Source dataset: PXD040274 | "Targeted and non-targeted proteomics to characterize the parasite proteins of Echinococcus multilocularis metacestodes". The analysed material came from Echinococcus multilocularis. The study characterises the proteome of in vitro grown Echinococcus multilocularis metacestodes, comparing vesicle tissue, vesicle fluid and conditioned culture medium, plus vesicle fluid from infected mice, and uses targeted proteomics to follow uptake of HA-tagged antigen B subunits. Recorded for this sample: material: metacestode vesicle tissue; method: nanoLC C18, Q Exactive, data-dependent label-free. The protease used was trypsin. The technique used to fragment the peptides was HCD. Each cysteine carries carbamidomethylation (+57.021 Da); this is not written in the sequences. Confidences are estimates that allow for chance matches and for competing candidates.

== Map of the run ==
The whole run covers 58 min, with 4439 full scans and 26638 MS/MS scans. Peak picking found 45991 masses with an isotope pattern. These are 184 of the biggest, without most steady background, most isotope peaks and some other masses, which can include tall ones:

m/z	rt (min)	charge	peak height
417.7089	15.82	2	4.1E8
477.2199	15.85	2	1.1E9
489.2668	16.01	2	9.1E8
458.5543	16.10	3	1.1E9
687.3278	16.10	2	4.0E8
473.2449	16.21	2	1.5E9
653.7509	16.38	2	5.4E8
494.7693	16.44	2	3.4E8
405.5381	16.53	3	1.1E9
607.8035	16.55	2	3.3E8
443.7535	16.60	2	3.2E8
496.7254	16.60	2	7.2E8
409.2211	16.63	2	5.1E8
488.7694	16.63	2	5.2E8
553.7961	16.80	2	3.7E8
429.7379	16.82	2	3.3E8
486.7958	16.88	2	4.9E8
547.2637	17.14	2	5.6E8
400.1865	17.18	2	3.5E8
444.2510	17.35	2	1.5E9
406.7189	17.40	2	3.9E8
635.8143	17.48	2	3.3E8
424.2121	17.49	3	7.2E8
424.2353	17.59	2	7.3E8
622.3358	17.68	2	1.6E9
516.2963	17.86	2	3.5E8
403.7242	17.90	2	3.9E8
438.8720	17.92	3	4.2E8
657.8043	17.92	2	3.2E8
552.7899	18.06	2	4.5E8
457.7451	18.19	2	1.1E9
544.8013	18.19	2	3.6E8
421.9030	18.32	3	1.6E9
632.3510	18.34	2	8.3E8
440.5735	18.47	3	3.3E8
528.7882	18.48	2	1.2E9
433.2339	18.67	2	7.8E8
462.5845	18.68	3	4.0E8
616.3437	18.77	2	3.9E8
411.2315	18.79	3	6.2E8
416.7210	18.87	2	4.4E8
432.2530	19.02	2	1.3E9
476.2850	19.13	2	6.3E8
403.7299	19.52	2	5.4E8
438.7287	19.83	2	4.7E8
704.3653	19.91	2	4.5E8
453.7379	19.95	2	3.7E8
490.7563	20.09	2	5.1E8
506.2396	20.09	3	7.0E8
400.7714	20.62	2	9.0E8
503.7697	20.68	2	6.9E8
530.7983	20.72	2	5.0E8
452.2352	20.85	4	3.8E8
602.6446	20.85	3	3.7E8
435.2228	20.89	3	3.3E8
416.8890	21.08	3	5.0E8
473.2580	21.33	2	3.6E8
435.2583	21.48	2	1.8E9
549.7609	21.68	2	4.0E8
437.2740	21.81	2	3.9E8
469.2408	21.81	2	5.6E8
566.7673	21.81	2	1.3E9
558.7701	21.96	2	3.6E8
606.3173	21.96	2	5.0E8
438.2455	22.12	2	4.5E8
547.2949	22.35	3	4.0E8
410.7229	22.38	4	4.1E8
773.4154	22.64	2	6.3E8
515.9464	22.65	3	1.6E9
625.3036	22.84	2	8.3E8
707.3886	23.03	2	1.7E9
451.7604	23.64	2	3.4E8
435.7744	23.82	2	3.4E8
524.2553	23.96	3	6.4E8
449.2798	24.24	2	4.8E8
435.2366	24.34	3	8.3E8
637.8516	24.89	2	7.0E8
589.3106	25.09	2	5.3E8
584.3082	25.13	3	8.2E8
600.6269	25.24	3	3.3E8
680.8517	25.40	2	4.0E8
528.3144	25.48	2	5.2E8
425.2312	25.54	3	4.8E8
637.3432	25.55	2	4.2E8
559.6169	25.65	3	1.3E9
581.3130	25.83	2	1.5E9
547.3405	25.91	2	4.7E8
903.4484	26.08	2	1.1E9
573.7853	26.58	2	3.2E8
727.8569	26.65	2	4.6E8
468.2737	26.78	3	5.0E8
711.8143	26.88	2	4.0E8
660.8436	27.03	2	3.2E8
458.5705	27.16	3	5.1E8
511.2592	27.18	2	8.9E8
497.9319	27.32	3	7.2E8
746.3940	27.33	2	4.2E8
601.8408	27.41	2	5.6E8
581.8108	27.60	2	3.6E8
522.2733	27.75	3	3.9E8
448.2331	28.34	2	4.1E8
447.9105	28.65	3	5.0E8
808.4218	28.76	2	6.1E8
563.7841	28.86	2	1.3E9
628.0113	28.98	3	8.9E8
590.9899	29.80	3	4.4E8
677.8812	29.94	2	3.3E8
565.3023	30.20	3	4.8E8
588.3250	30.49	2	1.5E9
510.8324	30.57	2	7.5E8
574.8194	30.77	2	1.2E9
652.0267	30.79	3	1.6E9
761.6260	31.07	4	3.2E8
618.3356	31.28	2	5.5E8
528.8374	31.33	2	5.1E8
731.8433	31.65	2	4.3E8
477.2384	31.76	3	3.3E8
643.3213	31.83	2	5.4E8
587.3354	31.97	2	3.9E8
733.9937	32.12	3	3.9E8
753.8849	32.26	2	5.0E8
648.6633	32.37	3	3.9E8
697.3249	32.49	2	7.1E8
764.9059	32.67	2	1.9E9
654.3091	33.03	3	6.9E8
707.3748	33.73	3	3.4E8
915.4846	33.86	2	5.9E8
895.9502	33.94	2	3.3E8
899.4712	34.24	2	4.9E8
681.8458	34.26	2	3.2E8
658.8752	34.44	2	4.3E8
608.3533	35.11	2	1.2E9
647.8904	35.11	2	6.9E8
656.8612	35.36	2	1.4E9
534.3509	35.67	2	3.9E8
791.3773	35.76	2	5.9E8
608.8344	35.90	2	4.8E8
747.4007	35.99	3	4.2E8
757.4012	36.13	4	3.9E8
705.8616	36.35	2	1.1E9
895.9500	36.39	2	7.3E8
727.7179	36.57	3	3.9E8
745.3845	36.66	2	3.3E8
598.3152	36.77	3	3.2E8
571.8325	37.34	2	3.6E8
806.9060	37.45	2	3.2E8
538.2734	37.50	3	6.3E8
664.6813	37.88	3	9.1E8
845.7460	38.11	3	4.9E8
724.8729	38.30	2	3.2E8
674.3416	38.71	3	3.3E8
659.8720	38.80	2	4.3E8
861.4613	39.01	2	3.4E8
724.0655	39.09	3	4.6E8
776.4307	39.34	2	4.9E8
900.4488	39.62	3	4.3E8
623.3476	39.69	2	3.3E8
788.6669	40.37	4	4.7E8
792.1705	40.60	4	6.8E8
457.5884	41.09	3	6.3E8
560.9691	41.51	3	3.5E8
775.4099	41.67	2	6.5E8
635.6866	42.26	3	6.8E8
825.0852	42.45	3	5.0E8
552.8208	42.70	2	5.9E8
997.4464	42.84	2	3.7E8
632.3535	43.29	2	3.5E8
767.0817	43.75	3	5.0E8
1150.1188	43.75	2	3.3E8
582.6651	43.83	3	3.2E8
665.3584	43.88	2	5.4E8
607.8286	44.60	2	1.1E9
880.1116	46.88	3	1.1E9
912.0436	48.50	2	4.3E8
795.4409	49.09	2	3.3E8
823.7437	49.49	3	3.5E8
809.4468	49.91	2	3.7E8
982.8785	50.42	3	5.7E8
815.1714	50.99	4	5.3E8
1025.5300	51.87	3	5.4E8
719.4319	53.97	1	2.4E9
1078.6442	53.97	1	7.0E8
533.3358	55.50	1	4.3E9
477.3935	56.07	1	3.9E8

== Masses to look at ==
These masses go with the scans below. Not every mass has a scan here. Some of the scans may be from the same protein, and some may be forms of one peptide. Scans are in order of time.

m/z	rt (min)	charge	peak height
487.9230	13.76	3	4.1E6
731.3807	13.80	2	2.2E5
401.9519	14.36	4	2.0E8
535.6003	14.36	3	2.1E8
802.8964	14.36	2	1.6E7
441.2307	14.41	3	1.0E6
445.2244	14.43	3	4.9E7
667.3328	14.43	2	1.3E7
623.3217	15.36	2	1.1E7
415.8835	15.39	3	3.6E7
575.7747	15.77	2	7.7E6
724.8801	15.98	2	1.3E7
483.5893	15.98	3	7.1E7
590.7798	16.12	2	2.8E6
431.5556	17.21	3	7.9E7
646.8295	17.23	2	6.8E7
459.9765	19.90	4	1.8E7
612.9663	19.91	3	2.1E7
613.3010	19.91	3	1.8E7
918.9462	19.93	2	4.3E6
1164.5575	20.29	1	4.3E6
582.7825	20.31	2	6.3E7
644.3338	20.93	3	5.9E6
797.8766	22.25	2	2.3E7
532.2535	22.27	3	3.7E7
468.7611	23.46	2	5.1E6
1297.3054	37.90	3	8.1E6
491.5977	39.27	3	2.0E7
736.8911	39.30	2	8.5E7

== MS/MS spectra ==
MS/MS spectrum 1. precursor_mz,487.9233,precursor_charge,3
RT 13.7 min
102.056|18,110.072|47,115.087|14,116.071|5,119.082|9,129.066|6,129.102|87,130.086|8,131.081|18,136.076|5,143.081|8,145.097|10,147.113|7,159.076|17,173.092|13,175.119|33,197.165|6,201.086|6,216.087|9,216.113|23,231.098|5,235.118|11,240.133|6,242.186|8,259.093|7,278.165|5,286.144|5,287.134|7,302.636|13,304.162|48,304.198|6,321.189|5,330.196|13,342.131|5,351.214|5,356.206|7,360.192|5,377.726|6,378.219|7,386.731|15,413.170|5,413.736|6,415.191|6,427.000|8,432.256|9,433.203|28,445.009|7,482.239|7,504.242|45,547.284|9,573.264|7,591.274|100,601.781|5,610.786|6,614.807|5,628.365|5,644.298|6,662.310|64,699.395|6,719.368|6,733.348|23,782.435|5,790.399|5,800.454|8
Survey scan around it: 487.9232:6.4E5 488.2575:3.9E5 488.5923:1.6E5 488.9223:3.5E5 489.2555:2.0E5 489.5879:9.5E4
Best candidate: KLKEETAASAEER
Assignment confidence: high
Source protein: Antigen II/3 (elp, Q05768)
Marked peaks: {"102.056": "imm E", "115.087": "internal AA-CO", "131.081": "internal AS-CO", "143.081": "internal AA", "145.097": "internal TA-CO", "159.076": "internal AS", "173.092": "internal TA", "175.119": "y1+", "201.086": "internal AE", "231.098": "internal ET", "242.186": "b2+", "259.093": "internal EE", "287.134": "y2-NH3+", "304.162": "y2+", "356.206": "b6-H2O++", "415.191": "y3-H2O+", "433.203": "y3+", "504.242": "y4+", "573.264": "y5-H2O+", "591.274": "y5+", "601.781": "y11-H2O++", "610.786": "y11++", "628.365": "b5+", "644.298": "y6-H2O+", "662.310": "y6+", "733.348": "y7+", "782.435": "b7-H2O+", "800.454": "b7+"}

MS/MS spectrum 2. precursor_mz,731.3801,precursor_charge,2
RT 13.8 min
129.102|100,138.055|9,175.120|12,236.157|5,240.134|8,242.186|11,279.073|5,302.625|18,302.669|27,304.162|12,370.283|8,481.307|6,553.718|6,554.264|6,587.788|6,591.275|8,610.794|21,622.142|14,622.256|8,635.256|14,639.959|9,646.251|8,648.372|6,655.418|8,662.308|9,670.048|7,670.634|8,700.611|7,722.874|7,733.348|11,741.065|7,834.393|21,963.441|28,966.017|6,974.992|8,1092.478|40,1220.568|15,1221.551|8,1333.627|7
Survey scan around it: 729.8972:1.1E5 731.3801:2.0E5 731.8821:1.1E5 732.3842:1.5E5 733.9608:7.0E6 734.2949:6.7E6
Same neutral mass as scan 1, in a different charge state and at about the same time. Shared peaks include scan 1's b2+, y1+, y2+, y5+, y6+, y7+ and y11++.
Best candidate: KLKEETAASAEER
Assignment confidence: high
Source protein: Antigen II/3 (elp, Q05768)
Marked peaks: {"175.120": "y1+", "242.186": "b2+", "304.162": "y2+", "370.283": "b3+", "481.307": "b4-H2O+", "591.275": "y5+", "610.794": "y11++", "662.308": "y6+", "722.874": "prec-NH3++", "733.348": "y7+", "834.393": "y8+", "963.441": "y9+", "1092.478": "y10+", "1220.568": "y11+"}

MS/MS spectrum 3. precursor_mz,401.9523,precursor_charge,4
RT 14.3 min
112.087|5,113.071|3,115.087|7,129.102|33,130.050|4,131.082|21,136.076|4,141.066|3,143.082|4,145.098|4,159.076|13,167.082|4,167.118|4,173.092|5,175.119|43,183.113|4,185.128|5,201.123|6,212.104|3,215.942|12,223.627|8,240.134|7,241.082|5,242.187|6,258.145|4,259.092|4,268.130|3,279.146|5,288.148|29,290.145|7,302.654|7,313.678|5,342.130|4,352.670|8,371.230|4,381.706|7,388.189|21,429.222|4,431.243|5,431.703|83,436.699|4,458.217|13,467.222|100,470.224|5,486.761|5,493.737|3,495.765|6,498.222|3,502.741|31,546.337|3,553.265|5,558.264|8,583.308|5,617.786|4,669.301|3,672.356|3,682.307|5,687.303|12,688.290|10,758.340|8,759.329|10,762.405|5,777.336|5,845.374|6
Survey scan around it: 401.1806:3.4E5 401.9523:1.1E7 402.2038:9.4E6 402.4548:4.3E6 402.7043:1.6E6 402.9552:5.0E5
Best candidate: LKEETAASAEERDR
Assignment confidence: high
Source protein: Antigen II/3 (elp, Q05768)
Marked peaks: {"112.087": "imm R-NH3", "115.087": "internal AA-CO", "131.082": "internal AS-CO", "141.066": "internal AS-H2O", "143.082": "internal AA", "145.098": "internal TA-CO", "159.076": "internal AS", "173.092": "internal TA", "175.119": "y1+", "223.627": "y3++", "240.134": "internal KE-H2O", "241.082": "internal EE-H2O", "242.187": "b2+", "258.145": "internal KE", "259.092": "internal EE", "279.146": "y4-H2O++", "288.148": "y4++", "290.145": "y2+", "352.670": "y5++", "371.230": "b3+", "388.189": "y6++", "429.222": "y3-NH3+", "431.703": "y7++", "458.217": "y8-H2O++", "467.222": "y8++", "493.737": "y9-H2O++", "502.741": "y9++", "553.265": "y10++", "558.264": "y4-NH3+", "583.308": "b5-H2O+", "617.786": "y11++", "672.356": "b6+", "682.307": "y12++", "687.303": "y5-NH3+", "758.340": "y6-NH3+", "845.374": "y7-NH3+"}

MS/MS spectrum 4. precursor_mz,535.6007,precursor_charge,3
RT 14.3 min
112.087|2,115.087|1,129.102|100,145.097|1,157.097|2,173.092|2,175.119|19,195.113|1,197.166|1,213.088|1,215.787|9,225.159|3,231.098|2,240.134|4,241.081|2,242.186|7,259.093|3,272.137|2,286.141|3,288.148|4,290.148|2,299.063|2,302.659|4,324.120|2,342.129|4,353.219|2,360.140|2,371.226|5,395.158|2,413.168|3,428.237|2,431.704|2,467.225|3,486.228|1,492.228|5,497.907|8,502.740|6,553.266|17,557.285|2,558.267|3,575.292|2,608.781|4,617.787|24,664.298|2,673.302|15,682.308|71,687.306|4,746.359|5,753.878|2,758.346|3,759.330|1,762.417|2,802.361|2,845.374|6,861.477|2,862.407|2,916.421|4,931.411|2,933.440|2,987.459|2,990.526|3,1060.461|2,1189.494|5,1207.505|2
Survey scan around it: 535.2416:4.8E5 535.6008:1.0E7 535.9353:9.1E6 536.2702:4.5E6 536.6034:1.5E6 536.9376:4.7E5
Same neutral mass as scan 3, in a different charge state and at about the same time. Shared peaks include scan 3's y2+, y4++, y7++, y8++, y9++, y10++, y11++ and y12++.
Best candidate: LKEETAASAEERDR
Assignment confidence: high
Source protein: Antigen II/3 (elp, Q05768)
Marked peaks: {"112.087": "imm R-NH3", "145.097": "internal TA-CO", "173.092": "internal TA", "175.119": "y1+", "213.088": "internal ET-H2O", "225.159": "b2-NH3+", "231.098": "internal ET", "241.081": "internal EE-H2O", "242.186": "b2+", "259.093": "internal EE", "272.137": "y2-H2O+", "288.148": "y4++", "290.148": "y2+", "342.129": "internal EET-H2O", "353.219": "b3-H2O+", "360.140": "internal EET", "371.226": "b3+", "428.237": "y3-H2O+", "431.704": "y7++", "467.225": "y8++", "486.228": "internal AEER", "497.907": "y13+++", "502.740": "y9++", "553.266": "y10++", "557.285": "y4-H2O+", "558.267": "y4-NH3+", "575.292": "y4+", "608.781": "y11-H2O++", "617.787": "y11++", "673.302": "y12-H2O++", "682.308": "y12++", "687.306": "y5-NH3+", "746.359": "y13++", "758.346": "y6-NH3+", "845.374": "y7-NH3+", "862.407": "y7+", "916.421": "y8-NH3+", "933.440": "y8+", "987.459": "y9-NH3+"}

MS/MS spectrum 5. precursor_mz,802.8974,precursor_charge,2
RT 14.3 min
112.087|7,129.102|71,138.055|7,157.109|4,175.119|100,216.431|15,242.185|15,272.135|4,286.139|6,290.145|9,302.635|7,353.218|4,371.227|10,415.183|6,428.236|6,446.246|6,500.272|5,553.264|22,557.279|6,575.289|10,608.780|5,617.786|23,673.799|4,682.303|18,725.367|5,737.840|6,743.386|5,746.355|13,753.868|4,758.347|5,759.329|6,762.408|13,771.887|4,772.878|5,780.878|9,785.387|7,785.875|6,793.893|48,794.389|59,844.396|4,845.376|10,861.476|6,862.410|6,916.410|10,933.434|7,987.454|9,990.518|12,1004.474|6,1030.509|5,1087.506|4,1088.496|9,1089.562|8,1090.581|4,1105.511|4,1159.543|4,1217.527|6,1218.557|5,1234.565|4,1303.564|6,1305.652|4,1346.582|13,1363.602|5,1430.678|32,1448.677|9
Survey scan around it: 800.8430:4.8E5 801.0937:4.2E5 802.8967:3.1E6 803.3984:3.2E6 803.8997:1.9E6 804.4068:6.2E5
The same neutral mass as scan 4, at another charge and at about the same time. The peaks in common include that scan's y2+, y4+, y7+, y8+, y10++, y11++, y12++ and y13++.
Best candidate: LKEETAASAEERDR
Assignment confidence: high
Source protein: Antigen II/3 (elp, Q05768)
Marked peaks: {"112.087": "imm R-NH3", "157.109": "y1-H2O+", "175.119": "y1+", "242.185": "b2+", "272.135": "y2-H2O+", "290.145": "y2+", "353.218": "b3-H2O+", "371.227": "b3+", "428.236": "y3-H2O+", "446.246": "y3+", "500.272": "b4+", "553.264": "y10++", "557.279": "y4-H2O+", "575.289": "y4+", "608.780": "y11-H2O++", "617.786": "y11++", "673.799": "y12-NH3++", "682.303": "y12++", "737.840": "y13-NH3++", "743.386": "b7+", "746.355": "y13++", "758.347": "y6-NH3+", "793.893": "prec-H2O++", "794.389": "prec-NH3++", "844.396": "y7-H2O+", "845.376": "y7-NH3+", "862.410": "y7+", "916.410": "y8-NH3+", "933.434": "y8+", "987.454": "y9-NH3+", "1004.474": "y9+", "1030.509": "b10+", "1087.506": "y10-H2O+", "1088.496": "y10-NH3+", "1105.511": "y10+", "1159.543": "b11+", "1217.527": "y11-NH3+", "1234.565": "y11+", "1346.582": "y12-NH3+", "1363.602": "y12+", "1430.678": "b13+"}

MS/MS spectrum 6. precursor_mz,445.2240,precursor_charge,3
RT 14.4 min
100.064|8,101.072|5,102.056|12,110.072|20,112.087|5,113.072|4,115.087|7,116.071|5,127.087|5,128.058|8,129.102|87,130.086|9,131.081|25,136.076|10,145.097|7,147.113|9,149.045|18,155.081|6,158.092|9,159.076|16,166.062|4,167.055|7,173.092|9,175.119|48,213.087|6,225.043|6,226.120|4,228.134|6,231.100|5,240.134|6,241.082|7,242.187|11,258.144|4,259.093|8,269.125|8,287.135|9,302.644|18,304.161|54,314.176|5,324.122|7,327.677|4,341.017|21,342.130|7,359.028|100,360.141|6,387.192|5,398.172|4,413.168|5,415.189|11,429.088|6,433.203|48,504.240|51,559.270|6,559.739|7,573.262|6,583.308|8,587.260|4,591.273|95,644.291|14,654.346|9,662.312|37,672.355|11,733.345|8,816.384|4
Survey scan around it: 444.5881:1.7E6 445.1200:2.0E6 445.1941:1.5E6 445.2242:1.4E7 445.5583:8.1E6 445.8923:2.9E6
Relative to scan 2, this peptide measures about 128.10 Da lighter. Shared peaks include that scan's y1+, y2+, y5+, y6+ and y7+. Moved by the same mass: that scan's b3+ to 242.187 (b2+ here).
Best candidate: LKEETAASAEER
Assignment confidence: high
Source protein: Antigen II/3 (elp, Q05768)
Marked peaks: {"102.056": "imm E", "112.087": "imm R-NH3", "131.081": "internal AS-CO", "145.097": "internal TA-CO", "155.081": "internal TA-H2O", "158.092": "y1-NH3+", "159.076": "internal AS", "173.092": "internal TA", "175.119": "y1+", "213.087": "internal ET-H2O", "231.100": "internal ET", "240.134": "internal KE-H2O", "241.082": "internal EE-H2O", "242.187": "b2+", "258.144": "internal KE", "259.093": "internal EE", "287.135": "y2-NH3+", "304.161": "y2+", "327.677": "b6-H2O++", "342.130": "internal EET-H2O", "360.141": "internal EET", "415.189": "y3-H2O+", "433.203": "y3+", "504.240": "y4+", "573.262": "y5-H2O+", "583.308": "b5-H2O+", "591.273": "y5+", "654.346": "b6-H2O+", "662.312": "y6+", "672.355": "b6+", "733.345": "y7+", "816.384": "y8-H2O+"}

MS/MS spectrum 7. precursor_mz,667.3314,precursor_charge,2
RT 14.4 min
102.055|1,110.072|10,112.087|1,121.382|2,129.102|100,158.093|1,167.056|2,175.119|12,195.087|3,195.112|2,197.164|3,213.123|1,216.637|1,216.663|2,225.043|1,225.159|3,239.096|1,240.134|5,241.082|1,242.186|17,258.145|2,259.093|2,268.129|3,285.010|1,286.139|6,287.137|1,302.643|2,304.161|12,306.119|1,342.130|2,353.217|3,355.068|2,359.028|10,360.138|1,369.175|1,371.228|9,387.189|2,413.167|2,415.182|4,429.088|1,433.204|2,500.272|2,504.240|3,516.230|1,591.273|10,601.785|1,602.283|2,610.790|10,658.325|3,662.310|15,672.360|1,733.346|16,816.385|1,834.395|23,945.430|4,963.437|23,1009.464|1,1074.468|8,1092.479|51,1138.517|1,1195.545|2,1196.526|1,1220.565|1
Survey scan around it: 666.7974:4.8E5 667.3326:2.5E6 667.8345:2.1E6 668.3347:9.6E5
Same neutral mass as scan 6, at another charge and at about the same time. Recurring here: scan 6's b6+, y1+, y2+, y3+, y4+, y5+, y6+ and y7+.
Best candidate: LKEETAASAEER
Assignment confidence: high
Source protein: Antigen II/3 (elp, Q05768)
Marked peaks: {"102.055": "imm E", "112.087": "imm R-NH3", "158.093": "y1-NH3+", "175.119": "y1+", "225.159": "b2-NH3+", "240.134": "internal KE-H2O", "241.082": "internal EE-H2O", "242.186": "b2+", "258.145": "internal KE", "259.093": "internal EE", "287.137": "y2-NH3+", "304.161": "y2+", "342.130": "internal EET-H2O", "353.217": "b3-H2O+", "360.138": "internal EET", "369.175": "internal KEE-H2O", "371.228": "b3+", "387.189": "internal KEE", "433.204": "y3+", "500.272": "b4+", "504.240": "y4+", "591.273": "y5+", "601.785": "y11-H2O++", "602.283": "y11-NH3++", "610.790": "y11++", "658.325": "prec-H2O++", "662.310": "y6+", "672.360": "b6+", "733.346": "y7+", "816.385": "y8-H2O+", "834.395": "y8+", "945.430": "y9-H2O+", "963.437": "y9+", "1074.468": "y10-H2O+", "1092.479": "y10+", "1220.565": "y11+"}

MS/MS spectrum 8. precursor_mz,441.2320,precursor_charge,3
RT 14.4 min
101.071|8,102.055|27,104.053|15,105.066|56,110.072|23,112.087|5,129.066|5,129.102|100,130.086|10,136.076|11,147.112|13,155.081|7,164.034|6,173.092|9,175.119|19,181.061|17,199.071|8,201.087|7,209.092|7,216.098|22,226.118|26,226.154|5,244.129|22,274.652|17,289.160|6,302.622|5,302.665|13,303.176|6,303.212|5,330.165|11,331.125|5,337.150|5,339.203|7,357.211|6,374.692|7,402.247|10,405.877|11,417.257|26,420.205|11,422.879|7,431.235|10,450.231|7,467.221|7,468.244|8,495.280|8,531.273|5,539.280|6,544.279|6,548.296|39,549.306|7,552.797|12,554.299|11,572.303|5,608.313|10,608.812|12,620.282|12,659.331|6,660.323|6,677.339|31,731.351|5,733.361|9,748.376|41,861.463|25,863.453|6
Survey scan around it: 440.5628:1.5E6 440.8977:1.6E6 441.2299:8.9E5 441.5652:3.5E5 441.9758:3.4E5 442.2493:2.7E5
Best candidate: SQDKLAEMNRK as its M+2 isotope
Assignment confidence: high
Source protein: Antigen II/3 (elp, Q05768)
Marked peaks: {"101.071": "imm Q", "102.055": "imm E", "104.053": "imm M", "112.087": "imm R-NH3", "129.102": "y1-H2O+", "130.086": "y1-NH3+", "147.112": "y1+", "173.092": "internal AE-CO", "199.071": "b2-NH3+", "201.087": "internal AE", "216.098": "b2+", "244.129": "internal DK", "274.652": "y4++", "303.212": "y2+", "330.165": "y5-H2O++", "331.125": "b3+", "357.211": "internal DKL", "374.692": "y6++", "417.257": "y3+", "431.235": "y7++", "495.280": "y8++", "531.273": "y4-NH3+", "544.279": "y9-NH3++", "548.296": "y4+", "552.797": "y9++", "554.299": "b5-H2O+", "572.303": "b5+", "608.313": "y10-NH3++", "608.812": "y10-NH3++ 13C", "659.331": "y5-H2O+", "677.339": "y5+", "731.351": "y6-NH3+", "748.376": "y6+", "861.463": "y7+"}

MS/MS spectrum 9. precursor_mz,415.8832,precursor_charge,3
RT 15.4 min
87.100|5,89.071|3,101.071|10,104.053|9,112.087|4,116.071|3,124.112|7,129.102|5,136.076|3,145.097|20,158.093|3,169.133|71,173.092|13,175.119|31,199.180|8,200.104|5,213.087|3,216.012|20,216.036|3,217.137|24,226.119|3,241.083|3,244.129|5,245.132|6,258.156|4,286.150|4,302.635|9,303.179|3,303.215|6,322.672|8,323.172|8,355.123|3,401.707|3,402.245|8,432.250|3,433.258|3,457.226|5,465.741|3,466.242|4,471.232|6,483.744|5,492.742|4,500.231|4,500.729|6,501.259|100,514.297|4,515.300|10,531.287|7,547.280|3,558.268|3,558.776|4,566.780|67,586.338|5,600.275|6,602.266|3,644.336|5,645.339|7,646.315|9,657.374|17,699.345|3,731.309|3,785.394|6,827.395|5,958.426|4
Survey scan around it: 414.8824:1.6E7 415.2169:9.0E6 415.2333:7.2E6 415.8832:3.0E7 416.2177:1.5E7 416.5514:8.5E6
Best candidate: LMAQRDEVQR
Assignment confidence: high
Source protein: Antigen II/3 (elp, Q05768)
Marked peaks: {"101.071": "imm Q", "104.053": "imm M", "112.087": "imm R-NH3", "158.093": "y1-NH3+", "175.119": "y1+", "200.104": "internal AQ", "217.137": "a2+", "245.132": "b2+", "286.150": "y2-NH3+", "303.179": "y2+", "401.707": "y6++", "402.245": "y3+", "457.226": "y7-NH3++", "465.741": "y7++", "471.232": "internal AQRD", "492.742": "y8-NH3++", "501.259": "y8++", "531.287": "y4+", "558.268": "y9-NH3++", "566.780": "y9++", "646.315": "y5+", "785.394": "y6-NH3+"}

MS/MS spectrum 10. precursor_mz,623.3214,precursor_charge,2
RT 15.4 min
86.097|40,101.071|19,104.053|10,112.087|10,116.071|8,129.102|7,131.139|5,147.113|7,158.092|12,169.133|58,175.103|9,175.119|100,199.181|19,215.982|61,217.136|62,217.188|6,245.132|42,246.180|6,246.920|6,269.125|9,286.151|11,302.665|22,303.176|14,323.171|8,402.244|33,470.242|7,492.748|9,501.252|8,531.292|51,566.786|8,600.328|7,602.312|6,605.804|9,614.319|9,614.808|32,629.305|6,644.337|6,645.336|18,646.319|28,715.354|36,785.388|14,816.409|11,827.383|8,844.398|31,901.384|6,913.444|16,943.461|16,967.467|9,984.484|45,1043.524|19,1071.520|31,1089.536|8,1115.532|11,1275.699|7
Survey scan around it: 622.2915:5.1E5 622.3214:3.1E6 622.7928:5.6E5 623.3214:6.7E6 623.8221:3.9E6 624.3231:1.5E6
The same neutral mass as scan 9, in a different charge state and at about the same time. The peaks in common include scan 9's b2+, y1+, y2+, y3+, y4+, y5+, y8++ and y9++.
Best candidate: LMAQRDEVQR
Assignment confidence: high
Source protein: Antigen II/3 (elp, Q05768)
Marked peaks: {"86.097": "imm L/I", "101.071": "imm Q", "104.053": "imm M", "112.087": "imm R-NH3", "158.092": "y1-NH3+", "175.119": "y1+", "217.136": "a2+", "245.132": "b2+", "286.151": "y2-NH3+", "303.176": "y2+", "402.244": "y3+", "492.748": "y8-NH3++", "501.252": "y8++", "531.292": "y4+", "566.786": "y9++", "600.328": "b5+", "614.319": "prec-H2O++", "614.808": "prec-NH3++", "646.319": "y5+", "715.354": "b6+", "785.388": "y6-NH3+", "827.383": "b7-NH3+", "844.398": "b7+", "913.444": "y7-NH3+", "943.461": "b8+", "984.484": "y8-NH3+", "1043.524": "a9+", "1071.520": "b9+", "1115.532": "y9-NH3+"}

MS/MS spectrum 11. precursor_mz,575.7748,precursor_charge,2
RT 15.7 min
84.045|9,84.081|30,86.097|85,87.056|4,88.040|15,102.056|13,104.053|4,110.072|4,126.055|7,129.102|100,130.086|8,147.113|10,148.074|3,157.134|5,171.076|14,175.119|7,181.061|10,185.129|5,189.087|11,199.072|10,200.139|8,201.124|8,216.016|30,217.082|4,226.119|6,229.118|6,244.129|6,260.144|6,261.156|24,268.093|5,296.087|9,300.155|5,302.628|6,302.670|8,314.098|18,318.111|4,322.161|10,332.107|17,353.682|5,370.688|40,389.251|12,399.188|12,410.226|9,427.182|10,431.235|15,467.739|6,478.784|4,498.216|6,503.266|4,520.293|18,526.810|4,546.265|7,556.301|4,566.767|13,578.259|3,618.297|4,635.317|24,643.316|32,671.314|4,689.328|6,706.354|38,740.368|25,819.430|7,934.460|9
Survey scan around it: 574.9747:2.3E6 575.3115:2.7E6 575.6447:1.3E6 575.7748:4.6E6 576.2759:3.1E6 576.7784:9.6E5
Best candidate: ESDLADMKNK
Assignment confidence: high
Source protein: Antigen II/3 (elp, Q05768)
Marked peaks: {"84.045": "imm E-H2O", "84.081": "imm K-NH3", "86.097": "imm L/I", "87.056": "imm N", "88.040": "imm D", "102.056": "a1+", "104.053": "imm M", "129.102": "y1-H2O+", "130.086": "y1-NH3+", "147.113": "y1+", "157.134": "internal LA-CO", "185.129": "internal LA", "189.087": "a2+", "199.072": "b2-H2O+", "201.124": "internal DL-CO", "217.082": "b2+", "229.118": "internal DL", "244.129": "y2-NH3+", "260.144": "internal MK", "261.156": "y2+", "300.155": "internal DLA", "314.098": "b3-H2O+", "318.111": "internal ADM", "332.107": "b3+", "353.682": "y6++", "389.251": "y3+", "410.226": "y7++", "427.182": "b4-H2O+", "467.739": "y8++", "498.216": "b5-H2O+", "503.266": "y4-NH3+", "520.293": "y4+", "566.767": "prec-H2O++", "618.297": "y5-NH3+", "635.317": "y5+", "689.328": "y6-NH3+", "706.354": "y6+", "819.430": "y7+", "934.460": "y8+"}
Likely co-fragmented peptide: AKIQDKEGIPPDQQR/3 at m/z 574.98, with y1+ 175.119, b2+ 200.139, y3+ 431.235, y4+ 546.265, y5+ 643.316, y6+ 740.368

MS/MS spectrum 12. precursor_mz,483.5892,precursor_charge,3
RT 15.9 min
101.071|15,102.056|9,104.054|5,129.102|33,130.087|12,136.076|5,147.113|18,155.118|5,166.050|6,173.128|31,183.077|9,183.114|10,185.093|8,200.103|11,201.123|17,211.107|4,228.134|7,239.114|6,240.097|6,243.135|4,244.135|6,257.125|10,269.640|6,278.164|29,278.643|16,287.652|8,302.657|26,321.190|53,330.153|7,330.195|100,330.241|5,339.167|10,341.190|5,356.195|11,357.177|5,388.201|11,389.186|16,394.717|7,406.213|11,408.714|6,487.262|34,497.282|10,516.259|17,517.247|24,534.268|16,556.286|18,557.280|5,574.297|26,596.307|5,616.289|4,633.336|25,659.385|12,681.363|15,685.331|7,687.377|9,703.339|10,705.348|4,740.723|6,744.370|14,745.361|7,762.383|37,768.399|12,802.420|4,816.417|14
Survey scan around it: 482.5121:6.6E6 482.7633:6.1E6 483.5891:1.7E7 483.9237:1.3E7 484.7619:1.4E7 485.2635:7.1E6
Best candidate: RKSDSIEVQQMK
Assignment confidence: high
Source protein: Antigen II/3 (elp, Q05768)
Marked peaks: {"101.071": "imm Q", "102.056": "imm E", "104.054": "imm M", "129.102": "y1-H2O+", "130.087": "y1-NH3+", "147.113": "y1+", "244.135": "b4++", "278.643": "b5-H2O++", "287.652": "b5++", "339.167": "internal EVQ-H2O", "356.195": "internal VQQ", "357.177": "internal EVQ", "388.201": "y3-H2O+", "389.186": "y3-NH3+", "406.213": "y3+", "408.714": "b7++", "487.262": "b4+", "516.259": "y4-H2O+", "517.247": "y4-NH3+", "534.268": "y4+", "556.286": "b5-H2O+", "574.297": "b5+", "633.336": "y5+", "659.385": "a6+", "687.377": "b6+", "744.370": "y6-H2O+", "745.361": "y6-NH3+", "762.383": "y6+", "816.417": "b7+"}

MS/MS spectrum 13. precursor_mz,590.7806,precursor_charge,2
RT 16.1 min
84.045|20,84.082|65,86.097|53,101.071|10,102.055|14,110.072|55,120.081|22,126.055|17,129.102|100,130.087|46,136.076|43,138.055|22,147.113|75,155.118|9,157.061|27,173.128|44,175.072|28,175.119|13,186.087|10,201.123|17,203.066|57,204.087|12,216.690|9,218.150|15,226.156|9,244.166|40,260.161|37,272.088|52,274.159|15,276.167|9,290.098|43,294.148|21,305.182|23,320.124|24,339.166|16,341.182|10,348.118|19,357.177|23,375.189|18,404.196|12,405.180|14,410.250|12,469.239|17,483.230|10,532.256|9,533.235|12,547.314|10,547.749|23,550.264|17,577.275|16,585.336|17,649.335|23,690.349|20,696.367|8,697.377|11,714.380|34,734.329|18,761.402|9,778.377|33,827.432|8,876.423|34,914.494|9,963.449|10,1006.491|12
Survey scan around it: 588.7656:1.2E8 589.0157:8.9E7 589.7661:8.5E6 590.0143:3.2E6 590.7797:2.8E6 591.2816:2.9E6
Best candidate: SDSIEVQQM(ox)K
Assignment confidence: high
Source protein: Antigen II/3 (elp, Q05768)
Marked peaks: {"84.045": "imm E-H2O", "84.082": "imm K-NH3", "86.097": "imm L/I", "101.071": "imm Q", "102.055": "imm E", "129.102": "y1-H2O+", "130.087": "y1-NH3+", "147.113": "y1+", "175.072": "a2+", "203.066": "b2+", "272.088": "b3-H2O+", "290.098": "b3+", "294.148": "y2+", "339.166": "internal EVQ-H2O", "357.177": "internal EVQ", "404.196": "y3-H2O+", "405.180": "y3-NH3+", "532.256": "y4-H2O+", "533.235": "y4-NH3+", "550.264": "y4+", "585.336": "y5-CH4SO+", "649.335": "y5+", "714.380": "y6-CH4SO+", "778.377": "y6+", "914.494": "y8-CH4SO+"}

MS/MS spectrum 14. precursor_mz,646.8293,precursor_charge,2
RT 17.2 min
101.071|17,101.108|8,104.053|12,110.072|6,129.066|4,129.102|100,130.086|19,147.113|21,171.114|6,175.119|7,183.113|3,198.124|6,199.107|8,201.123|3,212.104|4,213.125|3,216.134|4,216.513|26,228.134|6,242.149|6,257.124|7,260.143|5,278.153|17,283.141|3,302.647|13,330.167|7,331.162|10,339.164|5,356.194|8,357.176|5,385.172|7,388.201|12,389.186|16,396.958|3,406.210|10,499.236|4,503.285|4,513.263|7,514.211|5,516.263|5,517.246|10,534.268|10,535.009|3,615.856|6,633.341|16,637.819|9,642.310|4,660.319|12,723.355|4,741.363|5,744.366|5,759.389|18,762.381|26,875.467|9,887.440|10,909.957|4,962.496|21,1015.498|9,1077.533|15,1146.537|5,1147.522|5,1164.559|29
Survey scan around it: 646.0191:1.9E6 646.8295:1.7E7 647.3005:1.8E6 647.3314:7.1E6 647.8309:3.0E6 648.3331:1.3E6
Against scan 12, the neutral mass is about 156.10 Da lighter. The peaks in common include that scan's y1+, y3+, y4+, y5+ and y6+. Moved by the same mass: scan 12's b4+ to 331.162 (b3+ here), b7+ to 660.319 (b6+ here).
Best candidate: KSDSIEVQQMK
Assignment confidence: high
Source protein: Antigen II/3 (elp, Q05768)
Marked peaks: {"101.071": "imm Q", "101.108": "a1+", "104.053": "imm M", "129.102": "y1-H2O+", "130.086": "y1-NH3+", "147.113": "y1+", "183.113": "internal SI-H2O", "198.124": "b2-H2O+", "199.107": "b2-NH3+", "201.123": "internal SI", "216.134": "b2+", "228.134": "internal VQ", "257.124": "internal QQ", "260.143": "y2-H2O+", "278.153": "y2+", "330.167": "internal SIE", "331.162": "b3+", "339.164": "internal EVQ-H2O", "356.194": "internal VQQ", "357.176": "internal EVQ", "388.201": "y3-H2O+", "389.186": "y3-NH3+", "406.210": "y3+", "513.263": "b5-H2O+", "516.263": "y4-H2O+", "517.246": "y4-NH3+", "534.268": "y4+", "633.341": "y5+", "637.819": "prec-H2O++", "642.310": "b6-H2O+", "660.319": "b6+", "744.366": "y6-H2O+", "759.389": "b7+", "762.381": "y6+", "875.467": "y7+", "887.440": "b8+", "962.496": "y8+", "1015.498": "b9+", "1077.533": "y9+", "1146.537": "b10+", "1147.522": "y10-NH3+", "1164.559": "y10+"}

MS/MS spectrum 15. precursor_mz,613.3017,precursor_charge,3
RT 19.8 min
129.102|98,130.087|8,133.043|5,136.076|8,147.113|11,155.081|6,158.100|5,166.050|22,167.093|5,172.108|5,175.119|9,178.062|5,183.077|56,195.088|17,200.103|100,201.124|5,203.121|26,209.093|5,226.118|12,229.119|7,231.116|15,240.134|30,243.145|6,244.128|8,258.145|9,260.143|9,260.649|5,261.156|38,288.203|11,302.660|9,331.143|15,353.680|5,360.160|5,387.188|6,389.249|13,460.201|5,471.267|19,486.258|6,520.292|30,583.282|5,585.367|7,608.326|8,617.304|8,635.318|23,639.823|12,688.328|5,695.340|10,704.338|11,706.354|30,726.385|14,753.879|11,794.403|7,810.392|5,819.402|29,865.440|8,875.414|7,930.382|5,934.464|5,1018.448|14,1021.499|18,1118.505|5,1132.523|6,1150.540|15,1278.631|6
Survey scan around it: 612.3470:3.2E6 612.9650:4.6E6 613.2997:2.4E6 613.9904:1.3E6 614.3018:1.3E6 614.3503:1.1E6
Best candidate: AQMVEKESDLADMKNK as its M+1 isotope
Assignment confidence: high
Source protein: Antigen II/3 (elp, Q05768)
Marked peaks: {"129.102": "y1-H2O+", "130.087": "y1-NH3+", "147.113": "y1+", "172.108": "a2+", "183.077": "b2-NH3+", "200.103": "b2+", "201.124": "internal VE-CO", "203.121": "internal MV-CO", "229.119": "internal VE", "231.116": "internal MV", "240.134": "internal EK-H2O", "243.145": "y2-H2O+", "244.128": "y2-NH3+", "258.145": "internal EK", "260.143": "internal MK", "260.649": "y4++", "261.156": "y2+", "331.143": "b3+", "353.680": "y6++", "360.160": "internal MVE", "387.188": "internal EKE", "389.249": "y3+", "460.201": "internal KESD", "486.258": "internal VEKE", "520.292": "y4+", "617.304": "y5-H2O+", "635.318": "y5+", "639.823": "y11++", "695.340": "y12-H2O++", "704.338": "y12++", "706.354": "y6+", "753.879": "y13++", "810.392": "y14-H2O++", "819.402": "y14++", "934.464": "y8+", "1018.448": "b9+", "1021.499": "y9+", "1132.523": "y10-H2O+", "1150.540": "y10+", "1278.631": "y11+"}

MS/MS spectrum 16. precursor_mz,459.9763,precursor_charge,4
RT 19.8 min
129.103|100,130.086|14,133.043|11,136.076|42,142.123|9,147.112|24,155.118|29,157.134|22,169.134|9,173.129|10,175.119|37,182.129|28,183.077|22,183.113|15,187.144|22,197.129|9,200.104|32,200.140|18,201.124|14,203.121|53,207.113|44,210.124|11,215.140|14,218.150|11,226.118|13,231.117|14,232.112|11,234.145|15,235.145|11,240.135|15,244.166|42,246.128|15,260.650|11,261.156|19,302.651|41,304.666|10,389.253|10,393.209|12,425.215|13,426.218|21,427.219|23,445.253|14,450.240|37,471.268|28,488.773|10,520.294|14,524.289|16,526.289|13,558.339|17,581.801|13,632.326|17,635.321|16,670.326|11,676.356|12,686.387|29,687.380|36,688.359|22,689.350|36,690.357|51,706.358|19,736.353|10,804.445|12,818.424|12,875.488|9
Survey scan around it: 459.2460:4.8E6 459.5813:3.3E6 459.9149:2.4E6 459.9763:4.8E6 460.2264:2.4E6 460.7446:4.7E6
Against scan 11, this peptide measures about 686.34 Da heavier. Recurring here: scan 11's y1+, y2+, y3+, y4+, y5+ and y6+.
Best candidate: AQMVEKESDLADMKNK
Assignment confidence: fairly high
Source protein: Antigen II/3 (elp, Q05768)
Marked peaks: {"129.103": "y1-H2O+", "130.086": "y1-NH3+", "147.112": "y1+", "183.077": "b2-NH3+", "200.104": "b2+", "260.650": "y4++", "261.156": "y2+", "389.253": "y3+", "520.294": "y4+", "635.321": "y5+", "670.326": "b6-NH3+", "706.358": "y6+"}

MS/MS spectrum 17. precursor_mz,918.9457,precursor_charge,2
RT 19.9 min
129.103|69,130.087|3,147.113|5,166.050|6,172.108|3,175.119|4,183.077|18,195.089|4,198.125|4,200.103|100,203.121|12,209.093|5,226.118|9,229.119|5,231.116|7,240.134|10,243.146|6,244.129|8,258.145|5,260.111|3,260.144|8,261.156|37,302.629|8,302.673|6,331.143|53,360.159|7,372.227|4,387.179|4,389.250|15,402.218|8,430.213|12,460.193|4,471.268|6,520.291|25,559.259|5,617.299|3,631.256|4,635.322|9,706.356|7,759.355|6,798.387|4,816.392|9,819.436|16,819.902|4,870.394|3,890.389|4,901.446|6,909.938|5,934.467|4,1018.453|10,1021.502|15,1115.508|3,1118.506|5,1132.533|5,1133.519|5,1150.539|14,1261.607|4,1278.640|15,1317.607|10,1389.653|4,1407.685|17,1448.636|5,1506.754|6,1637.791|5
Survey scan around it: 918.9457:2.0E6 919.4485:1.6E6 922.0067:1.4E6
Same neutral mass as scan 16, at another charge and at about the same time. Recurring here: scan 16's b2+, y1+, y2+, y3+, y4+, y5+ and y6+.
Best candidate: AQMVEKESDLADMKNK
Assignment confidence: high
Source protein: Antigen II/3 (elp, Q05768)
Marked peaks: {"129.103": "y1-H2O+", "130.087": "y1-NH3+", "147.113": "y1+", "172.108": "a2+", "183.077": "b2-NH3+", "200.103": "b2+", "203.121": "internal MV-CO", "229.119": "internal VE", "231.116": "internal MV", "240.134": "internal EK-H2O", "243.146": "y2-H2O+", "244.129": "y2-NH3+", "258.145": "internal EK", "260.144": "internal MK", "261.156": "y2+", "331.143": "b3+", "360.159": "internal MVE", "372.227": "y3-NH3+", "389.250": "y3+", "402.218": "a4+", "430.213": "b4+", "520.291": "y4+", "559.259": "b5+", "635.322": "y5+", "706.356": "y6+", "798.387": "b7-H2O+", "816.392": "b7+", "819.436": "y7+", "909.938": "prec-H2O++", "934.467": "y8+", "1018.453": "b9+", "1021.502": "y9+", "1132.533": "y10-H2O+", "1133.519": "y10-NH3+", "1150.539": "y10+", "1261.607": "y11-NH3+", "1278.640": "y11+", "1317.607": "b12+", "1407.685": "y12+", "1448.636": "b13+", "1506.754": "y13+", "1637.791": "y14+"}

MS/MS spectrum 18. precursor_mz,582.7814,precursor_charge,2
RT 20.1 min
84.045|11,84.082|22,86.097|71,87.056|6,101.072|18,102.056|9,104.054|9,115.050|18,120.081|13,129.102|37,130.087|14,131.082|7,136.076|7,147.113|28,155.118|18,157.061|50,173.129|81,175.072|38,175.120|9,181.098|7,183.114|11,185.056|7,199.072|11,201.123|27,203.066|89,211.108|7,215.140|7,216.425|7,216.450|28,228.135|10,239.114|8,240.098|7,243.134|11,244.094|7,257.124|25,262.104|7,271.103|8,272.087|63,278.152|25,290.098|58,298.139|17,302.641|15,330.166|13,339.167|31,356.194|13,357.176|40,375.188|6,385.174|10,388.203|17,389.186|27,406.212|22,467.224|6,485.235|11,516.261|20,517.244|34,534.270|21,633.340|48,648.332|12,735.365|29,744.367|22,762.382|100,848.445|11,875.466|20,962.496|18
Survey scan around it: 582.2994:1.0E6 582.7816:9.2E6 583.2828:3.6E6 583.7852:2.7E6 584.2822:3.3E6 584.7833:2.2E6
Relative to scan 13, the neutral mass is about 16.00 Da lighter. The peaks in common include that scan's b2+, b3+ and y1+. Moved by the same mass: scan 13's y2+ to 278.152, y4+ to 534.270, y5+ to 633.340, y6+ to 762.382.
Best candidate: SDSIEVQQMK
Assignment confidence: high
Source protein: Antigen II/3 (elp, Q05768)
Marked peaks: {"84.045": "imm E-H2O", "84.082": "imm K-NH3", "86.097": "imm L/I", "101.072": "imm Q", "102.056": "imm E", "104.054": "imm M", "129.102": "y1-H2O+", "130.087": "y1-NH3+", "147.113": "y1+", "173.129": "internal SI-CO", "175.072": "a2+", "183.114": "internal SI-H2O", "185.056": "b2-H2O+", "201.123": "internal SI", "203.066": "b2+", "215.140": "internal IE-CO", "228.135": "internal VQ", "243.134": "internal IE", "257.124": "internal QQ", "262.104": "a3+", "272.087": "b3-H2O+", "278.152": "y2+", "290.098": "b3+", "330.166": "internal SIE", "339.167": "internal EVQ-H2O", "356.194": "internal VQQ", "357.176": "internal EVQ", "385.174": "b4-H2O+", "388.203": "y3-H2O+", "389.186": "y3-NH3+", "406.212": "y3+", "485.235": "internal EVQQ", "516.261": "y4-H2O+", "517.244": "y4-NH3+", "534.270": "y4+", "633.340": "y5+", "744.367": "y6-H2O+", "762.382": "y6+", "875.466": "y7+", "962.496": "y8+"}

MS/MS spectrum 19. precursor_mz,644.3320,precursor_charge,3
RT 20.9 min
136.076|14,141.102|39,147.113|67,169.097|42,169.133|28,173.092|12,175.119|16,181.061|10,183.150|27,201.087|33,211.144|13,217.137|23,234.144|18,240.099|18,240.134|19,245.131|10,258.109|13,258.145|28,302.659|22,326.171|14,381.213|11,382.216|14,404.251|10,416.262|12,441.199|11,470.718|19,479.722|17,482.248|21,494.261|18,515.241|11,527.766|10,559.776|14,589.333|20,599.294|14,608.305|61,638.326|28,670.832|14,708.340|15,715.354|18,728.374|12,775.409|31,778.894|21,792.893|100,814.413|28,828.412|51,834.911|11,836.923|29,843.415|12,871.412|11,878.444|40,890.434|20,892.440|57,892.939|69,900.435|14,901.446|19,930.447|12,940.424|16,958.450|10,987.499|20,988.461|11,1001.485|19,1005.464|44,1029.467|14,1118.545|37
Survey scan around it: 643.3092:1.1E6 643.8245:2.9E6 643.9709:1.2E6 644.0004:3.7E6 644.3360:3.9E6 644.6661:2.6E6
Best candidate: LMAQRDEVQREVEAQK as its M+1 isotope
Assignment confidence: medium
Source protein: Antigen II/3 (elp, Q05768), if the peptide is right
Marked peaks: {"147.113": "y1+", "217.137": "a2+", "245.131": "b2+", "258.145": "y2-NH3+", "494.261": "y8++", "638.326": "prec-NH3+++", "715.354": "b6+", "728.374": "b12++", "792.893": "b13++", "828.412": "b14++", "834.911": "y14-NH3++", "892.440": "b15++", "892.939": "b15++ 13C", "900.435": "y15-NH3++"}

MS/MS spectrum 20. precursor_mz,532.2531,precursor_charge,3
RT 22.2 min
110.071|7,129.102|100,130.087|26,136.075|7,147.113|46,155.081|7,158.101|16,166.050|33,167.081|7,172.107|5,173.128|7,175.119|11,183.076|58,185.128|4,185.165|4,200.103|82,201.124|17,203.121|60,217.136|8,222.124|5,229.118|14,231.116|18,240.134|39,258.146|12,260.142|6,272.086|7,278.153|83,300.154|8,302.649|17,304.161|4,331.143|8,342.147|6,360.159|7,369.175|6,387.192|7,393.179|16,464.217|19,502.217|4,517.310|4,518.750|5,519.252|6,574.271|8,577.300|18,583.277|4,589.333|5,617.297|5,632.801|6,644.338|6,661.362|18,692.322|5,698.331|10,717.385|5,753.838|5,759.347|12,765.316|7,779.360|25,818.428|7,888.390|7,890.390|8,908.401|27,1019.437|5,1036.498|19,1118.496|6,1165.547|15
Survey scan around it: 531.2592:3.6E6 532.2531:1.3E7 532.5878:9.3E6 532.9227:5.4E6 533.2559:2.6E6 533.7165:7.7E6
Compared with scan 16, this peptide measures about 242.14 Da lighter. Recurring here: that scan's b2+ and y1+. Moved by the same mass: that scan's y4+ to 278.153 (y2+ here), y5+ to 393.179 (y3+ here), y6+ to 464.217 (y4+ here).
Best candidate: AQMVEKESDLADMK
Assignment confidence: high
Source protein: Antigen II/3 (elp, Q05768)
Marked peaks: {"129.102": "y1-H2O+", "130.087": "y1-NH3+", "147.113": "y1+", "172.107": "a2+", "183.076": "b2-NH3+", "185.128": "internal LA", "200.103": "b2+", "201.124": "internal VE-CO", "203.121": "internal MV-CO", "229.118": "internal VE", "231.116": "internal MV", "240.134": "internal EK-H2O", "258.146": "internal EK", "260.142": "y2-H2O+", "278.153": "y2+", "300.154": "internal DLA", "331.143": "b3+", "342.147": "internal MVE-H2O", "360.159": "internal MVE", "393.179": "y3+", "464.217": "y4+", "518.750": "y9++", "519.252": "y9++ 13C", "574.271": "y10-H2O++", "577.300": "y5+", "583.277": "y10++", "632.801": "y11++", "692.322": "y6+", "698.331": "y12++", "753.838": "y13-NH3++", "779.360": "y7+", "890.390": "y8-H2O+", "908.401": "y8+", "1036.498": "y9+", "1165.547": "y10+"}

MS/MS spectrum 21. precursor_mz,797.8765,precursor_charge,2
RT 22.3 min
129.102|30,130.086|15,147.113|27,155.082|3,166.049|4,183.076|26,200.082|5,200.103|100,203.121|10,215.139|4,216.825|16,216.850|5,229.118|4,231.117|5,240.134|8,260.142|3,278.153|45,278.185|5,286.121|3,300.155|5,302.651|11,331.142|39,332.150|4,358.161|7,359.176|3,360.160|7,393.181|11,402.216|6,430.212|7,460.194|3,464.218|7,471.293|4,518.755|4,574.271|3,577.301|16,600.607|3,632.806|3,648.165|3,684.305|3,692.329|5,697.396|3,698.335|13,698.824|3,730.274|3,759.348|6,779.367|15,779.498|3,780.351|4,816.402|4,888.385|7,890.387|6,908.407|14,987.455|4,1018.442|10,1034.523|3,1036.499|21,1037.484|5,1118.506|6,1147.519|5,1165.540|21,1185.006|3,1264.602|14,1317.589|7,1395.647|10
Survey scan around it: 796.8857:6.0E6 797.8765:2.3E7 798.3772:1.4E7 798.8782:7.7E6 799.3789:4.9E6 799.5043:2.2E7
Same neutral mass as scan 20, in a different charge state and at about the same time. The peaks in common include scan 20's y6+, y7+, y8+, y9+, y9++, y10+, y11++ and y12++.
Best candidate: AQMVEKESDLADMK
Assignment confidence: high
Source protein: Antigen II/3 (elp, Q05768)
Marked peaks: {"129.102": "y1-H2O+", "130.086": "y1-NH3+", "147.113": "y1+", "183.076": "b2-NH3+", "200.103": "b2+", "203.121": "internal MV-CO", "229.118": "internal VE", "231.117": "internal MV", "260.142": "y2-H2O+", "278.153": "y2+", "300.155": "internal DLA", "331.142": "b3+", "359.176": "internal QMV", "360.160": "internal MVE", "393.181": "y3+", "402.216": "a4+", "430.212": "b4+", "464.218": "y4+", "518.755": "y9++", "574.271": "y10-H2O++", "577.301": "y5+", "632.806": "y11++", "692.329": "y6+", "698.335": "y12++", "779.367": "y7+", "816.402": "b7+", "890.387": "y8-H2O+", "908.407": "y8+", "1018.442": "b9+", "1036.499": "y9+", "1147.519": "y10-H2O+", "1165.540": "y10+", "1264.602": "y11+", "1317.589": "b12+", "1395.647": "y12+"}

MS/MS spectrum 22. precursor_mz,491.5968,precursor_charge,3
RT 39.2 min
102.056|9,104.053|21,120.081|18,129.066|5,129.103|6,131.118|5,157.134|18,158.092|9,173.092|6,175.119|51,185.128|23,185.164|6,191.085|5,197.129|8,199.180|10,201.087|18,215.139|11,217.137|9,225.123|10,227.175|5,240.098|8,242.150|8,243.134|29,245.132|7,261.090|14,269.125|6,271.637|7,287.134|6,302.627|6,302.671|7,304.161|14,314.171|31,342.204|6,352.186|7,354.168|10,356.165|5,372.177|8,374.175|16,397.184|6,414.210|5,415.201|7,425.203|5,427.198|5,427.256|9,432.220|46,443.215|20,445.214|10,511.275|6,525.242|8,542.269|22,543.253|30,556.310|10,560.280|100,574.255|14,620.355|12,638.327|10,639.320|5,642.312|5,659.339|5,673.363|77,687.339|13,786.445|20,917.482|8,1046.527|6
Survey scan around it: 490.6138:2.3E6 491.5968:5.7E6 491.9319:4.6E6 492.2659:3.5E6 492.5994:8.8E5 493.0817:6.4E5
Best candidate: IAELEMLLQQER
Assignment confidence: high
Source protein: Antigen II/3 (elp, Q05768)
Marked peaks: {"102.056": "imm E", "104.053": "imm M", "157.134": "a2+", "158.092": "y1-NH3+", "173.092": "internal AE-CO", "175.119": "y1+", "185.128": "b2+", "199.180": "internal LL-CO", "201.087": "internal AE", "215.139": "internal EL-CO", "217.137": "internal ML-CO", "225.123": "internal EL-H2O", "227.175": "internal LL", "242.150": "internal LQ", "243.134": "internal EL", "245.132": "internal ML", "261.090": "internal EM", "271.637": "y4-H2O++", "287.134": "y2-NH3+", "304.161": "y2+", "314.171": "b3+", "354.168": "internal ELE-H2O", "356.165": "internal LEM-H2O", "372.177": "internal ELE", "374.175": "internal LEM", "414.210": "y3-H2O+", "427.256": "b4+", "432.220": "y3+", "443.215": "internal AELE", "542.269": "y4-H2O+", "543.253": "y4-NH3+", "560.280": "y4+", "659.339": "a6+", "673.363": "y5+", "687.339": "b6+", "786.445": "y6+", "917.482": "y7+", "1046.527": "y8+"}

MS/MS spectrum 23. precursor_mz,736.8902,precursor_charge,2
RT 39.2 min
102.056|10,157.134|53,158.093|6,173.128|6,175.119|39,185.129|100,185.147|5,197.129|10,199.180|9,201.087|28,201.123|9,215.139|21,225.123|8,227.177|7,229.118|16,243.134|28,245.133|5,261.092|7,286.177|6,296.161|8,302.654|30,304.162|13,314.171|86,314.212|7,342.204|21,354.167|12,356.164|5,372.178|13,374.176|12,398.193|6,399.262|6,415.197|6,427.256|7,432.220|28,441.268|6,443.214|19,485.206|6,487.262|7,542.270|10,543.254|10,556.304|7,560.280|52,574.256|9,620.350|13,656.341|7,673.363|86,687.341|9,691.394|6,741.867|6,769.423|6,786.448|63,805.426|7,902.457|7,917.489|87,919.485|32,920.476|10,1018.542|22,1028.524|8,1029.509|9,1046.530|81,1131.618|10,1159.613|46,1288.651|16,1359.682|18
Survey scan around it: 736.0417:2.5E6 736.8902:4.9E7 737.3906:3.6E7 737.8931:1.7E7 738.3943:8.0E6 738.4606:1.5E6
Same neutral mass as scan 22, in a different charge state and at about the same time. Recurring here: scan 22's y1+, y2+, y3+, y4+, y5+, y6+, y7+ and y8+.
Best candidate: IAELEMLLQQER
Assignment confidence: high
Source protein: Antigen II/3 (elp, Q05768)
Marked peaks: {"102.056": "imm E", "157.134": "a2+", "158.093": "y1-NH3+", "175.119": "y1+", "185.129": "b2+", "199.180": "internal LL-CO", "201.087": "internal AE", "215.139": "internal EL-CO", "225.123": "internal EL-H2O", "227.177": "internal LL", "243.134": "internal EL", "245.133": "internal ML", "261.092": "internal EM", "286.177": "a3+", "296.161": "b3-H2O+", "304.162": "y2+", "314.171": "b3+", "354.167": "internal ELE-H2O", "356.164": "internal LEM-H2O", "372.178": "internal ELE", "374.176": "internal LEM", "399.262": "a4+", "415.197": "y3-NH3+", "427.256": "b4+", "432.220": "y3+", "443.214": "internal AELE", "487.262": "internal LEML", "542.270": "y4-H2O+", "543.254": "y4-NH3+", "556.304": "b5+", "560.280": "y4+", "656.341": "y5-NH3+", "673.363": "y5+", "687.341": "b6+", "769.423": "y6-NH3+", "786.448": "y6+", "917.489": "y7+", "1028.524": "y8-H2O+", "1029.509": "y8-NH3+", "1046.530": "y8+", "1159.613": "y9+", "1288.651": "y10+"}

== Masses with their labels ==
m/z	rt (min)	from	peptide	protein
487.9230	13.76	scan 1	KLKEETAASAEER	elp
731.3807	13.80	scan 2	KLKEETAASAEER	elp
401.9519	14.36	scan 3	LKEETAASAEERDR	elp
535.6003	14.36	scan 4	LKEETAASAEERDR	elp
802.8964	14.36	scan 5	LKEETAASAEERDR	elp
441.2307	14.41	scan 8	SQDKLAEMNRK as its M+2 isotope	elp
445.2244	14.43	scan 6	LKEETAASAEER	elp
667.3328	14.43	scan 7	LKEETAASAEER	elp
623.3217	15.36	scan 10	LMAQRDEVQR	elp
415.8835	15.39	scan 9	LMAQRDEVQR	elp
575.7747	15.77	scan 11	ESDLADMKNK	elp
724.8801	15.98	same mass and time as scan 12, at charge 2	RKSDSIEVQQMK	elp
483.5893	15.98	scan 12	RKSDSIEVQQMK	elp
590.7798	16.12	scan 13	SDSIEVQQM(ox)K	elp
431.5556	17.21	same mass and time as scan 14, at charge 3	KSDSIEVQQMK	elp
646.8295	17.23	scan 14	KSDSIEVQQMK	elp
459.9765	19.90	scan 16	AQMVEKESDLADMKNK	elp
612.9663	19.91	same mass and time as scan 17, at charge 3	AQMVEKESDLADMKNK	elp
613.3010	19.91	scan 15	AQMVEKESDLADMKNK as its M+1 isotope	elp
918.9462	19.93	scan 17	AQMVEKESDLADMKNK	elp
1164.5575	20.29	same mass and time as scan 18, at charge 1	SDSIEVQQMK	elp
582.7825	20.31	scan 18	SDSIEVQQMK	elp
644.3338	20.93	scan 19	LMAQRDEVQREVEAQK as its M+1 isotope (uncertain)	elp, if the peptide is right
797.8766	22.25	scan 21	AQMVEKESDLADMK	elp
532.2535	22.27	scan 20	AQMVEKESDLADMK	elp
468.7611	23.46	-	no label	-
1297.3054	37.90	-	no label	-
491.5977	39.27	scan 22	IAELEMLLQQER	elp
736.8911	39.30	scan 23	IAELEMLLQQER	elp

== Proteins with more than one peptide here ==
- Scans 1, 2, 3, 4, 5, 6, 7, 8, 9, 10, 11, 12, 13, 14, 15, 16, 17, 18, 20, 21, 22 and 23: 12 peptides of Antigen II/3 (elp, Q05768). These scans cover residues 297-308, 344-359, 367-378 and 387-421 of its 559 residues. Scan 19 may belong here too.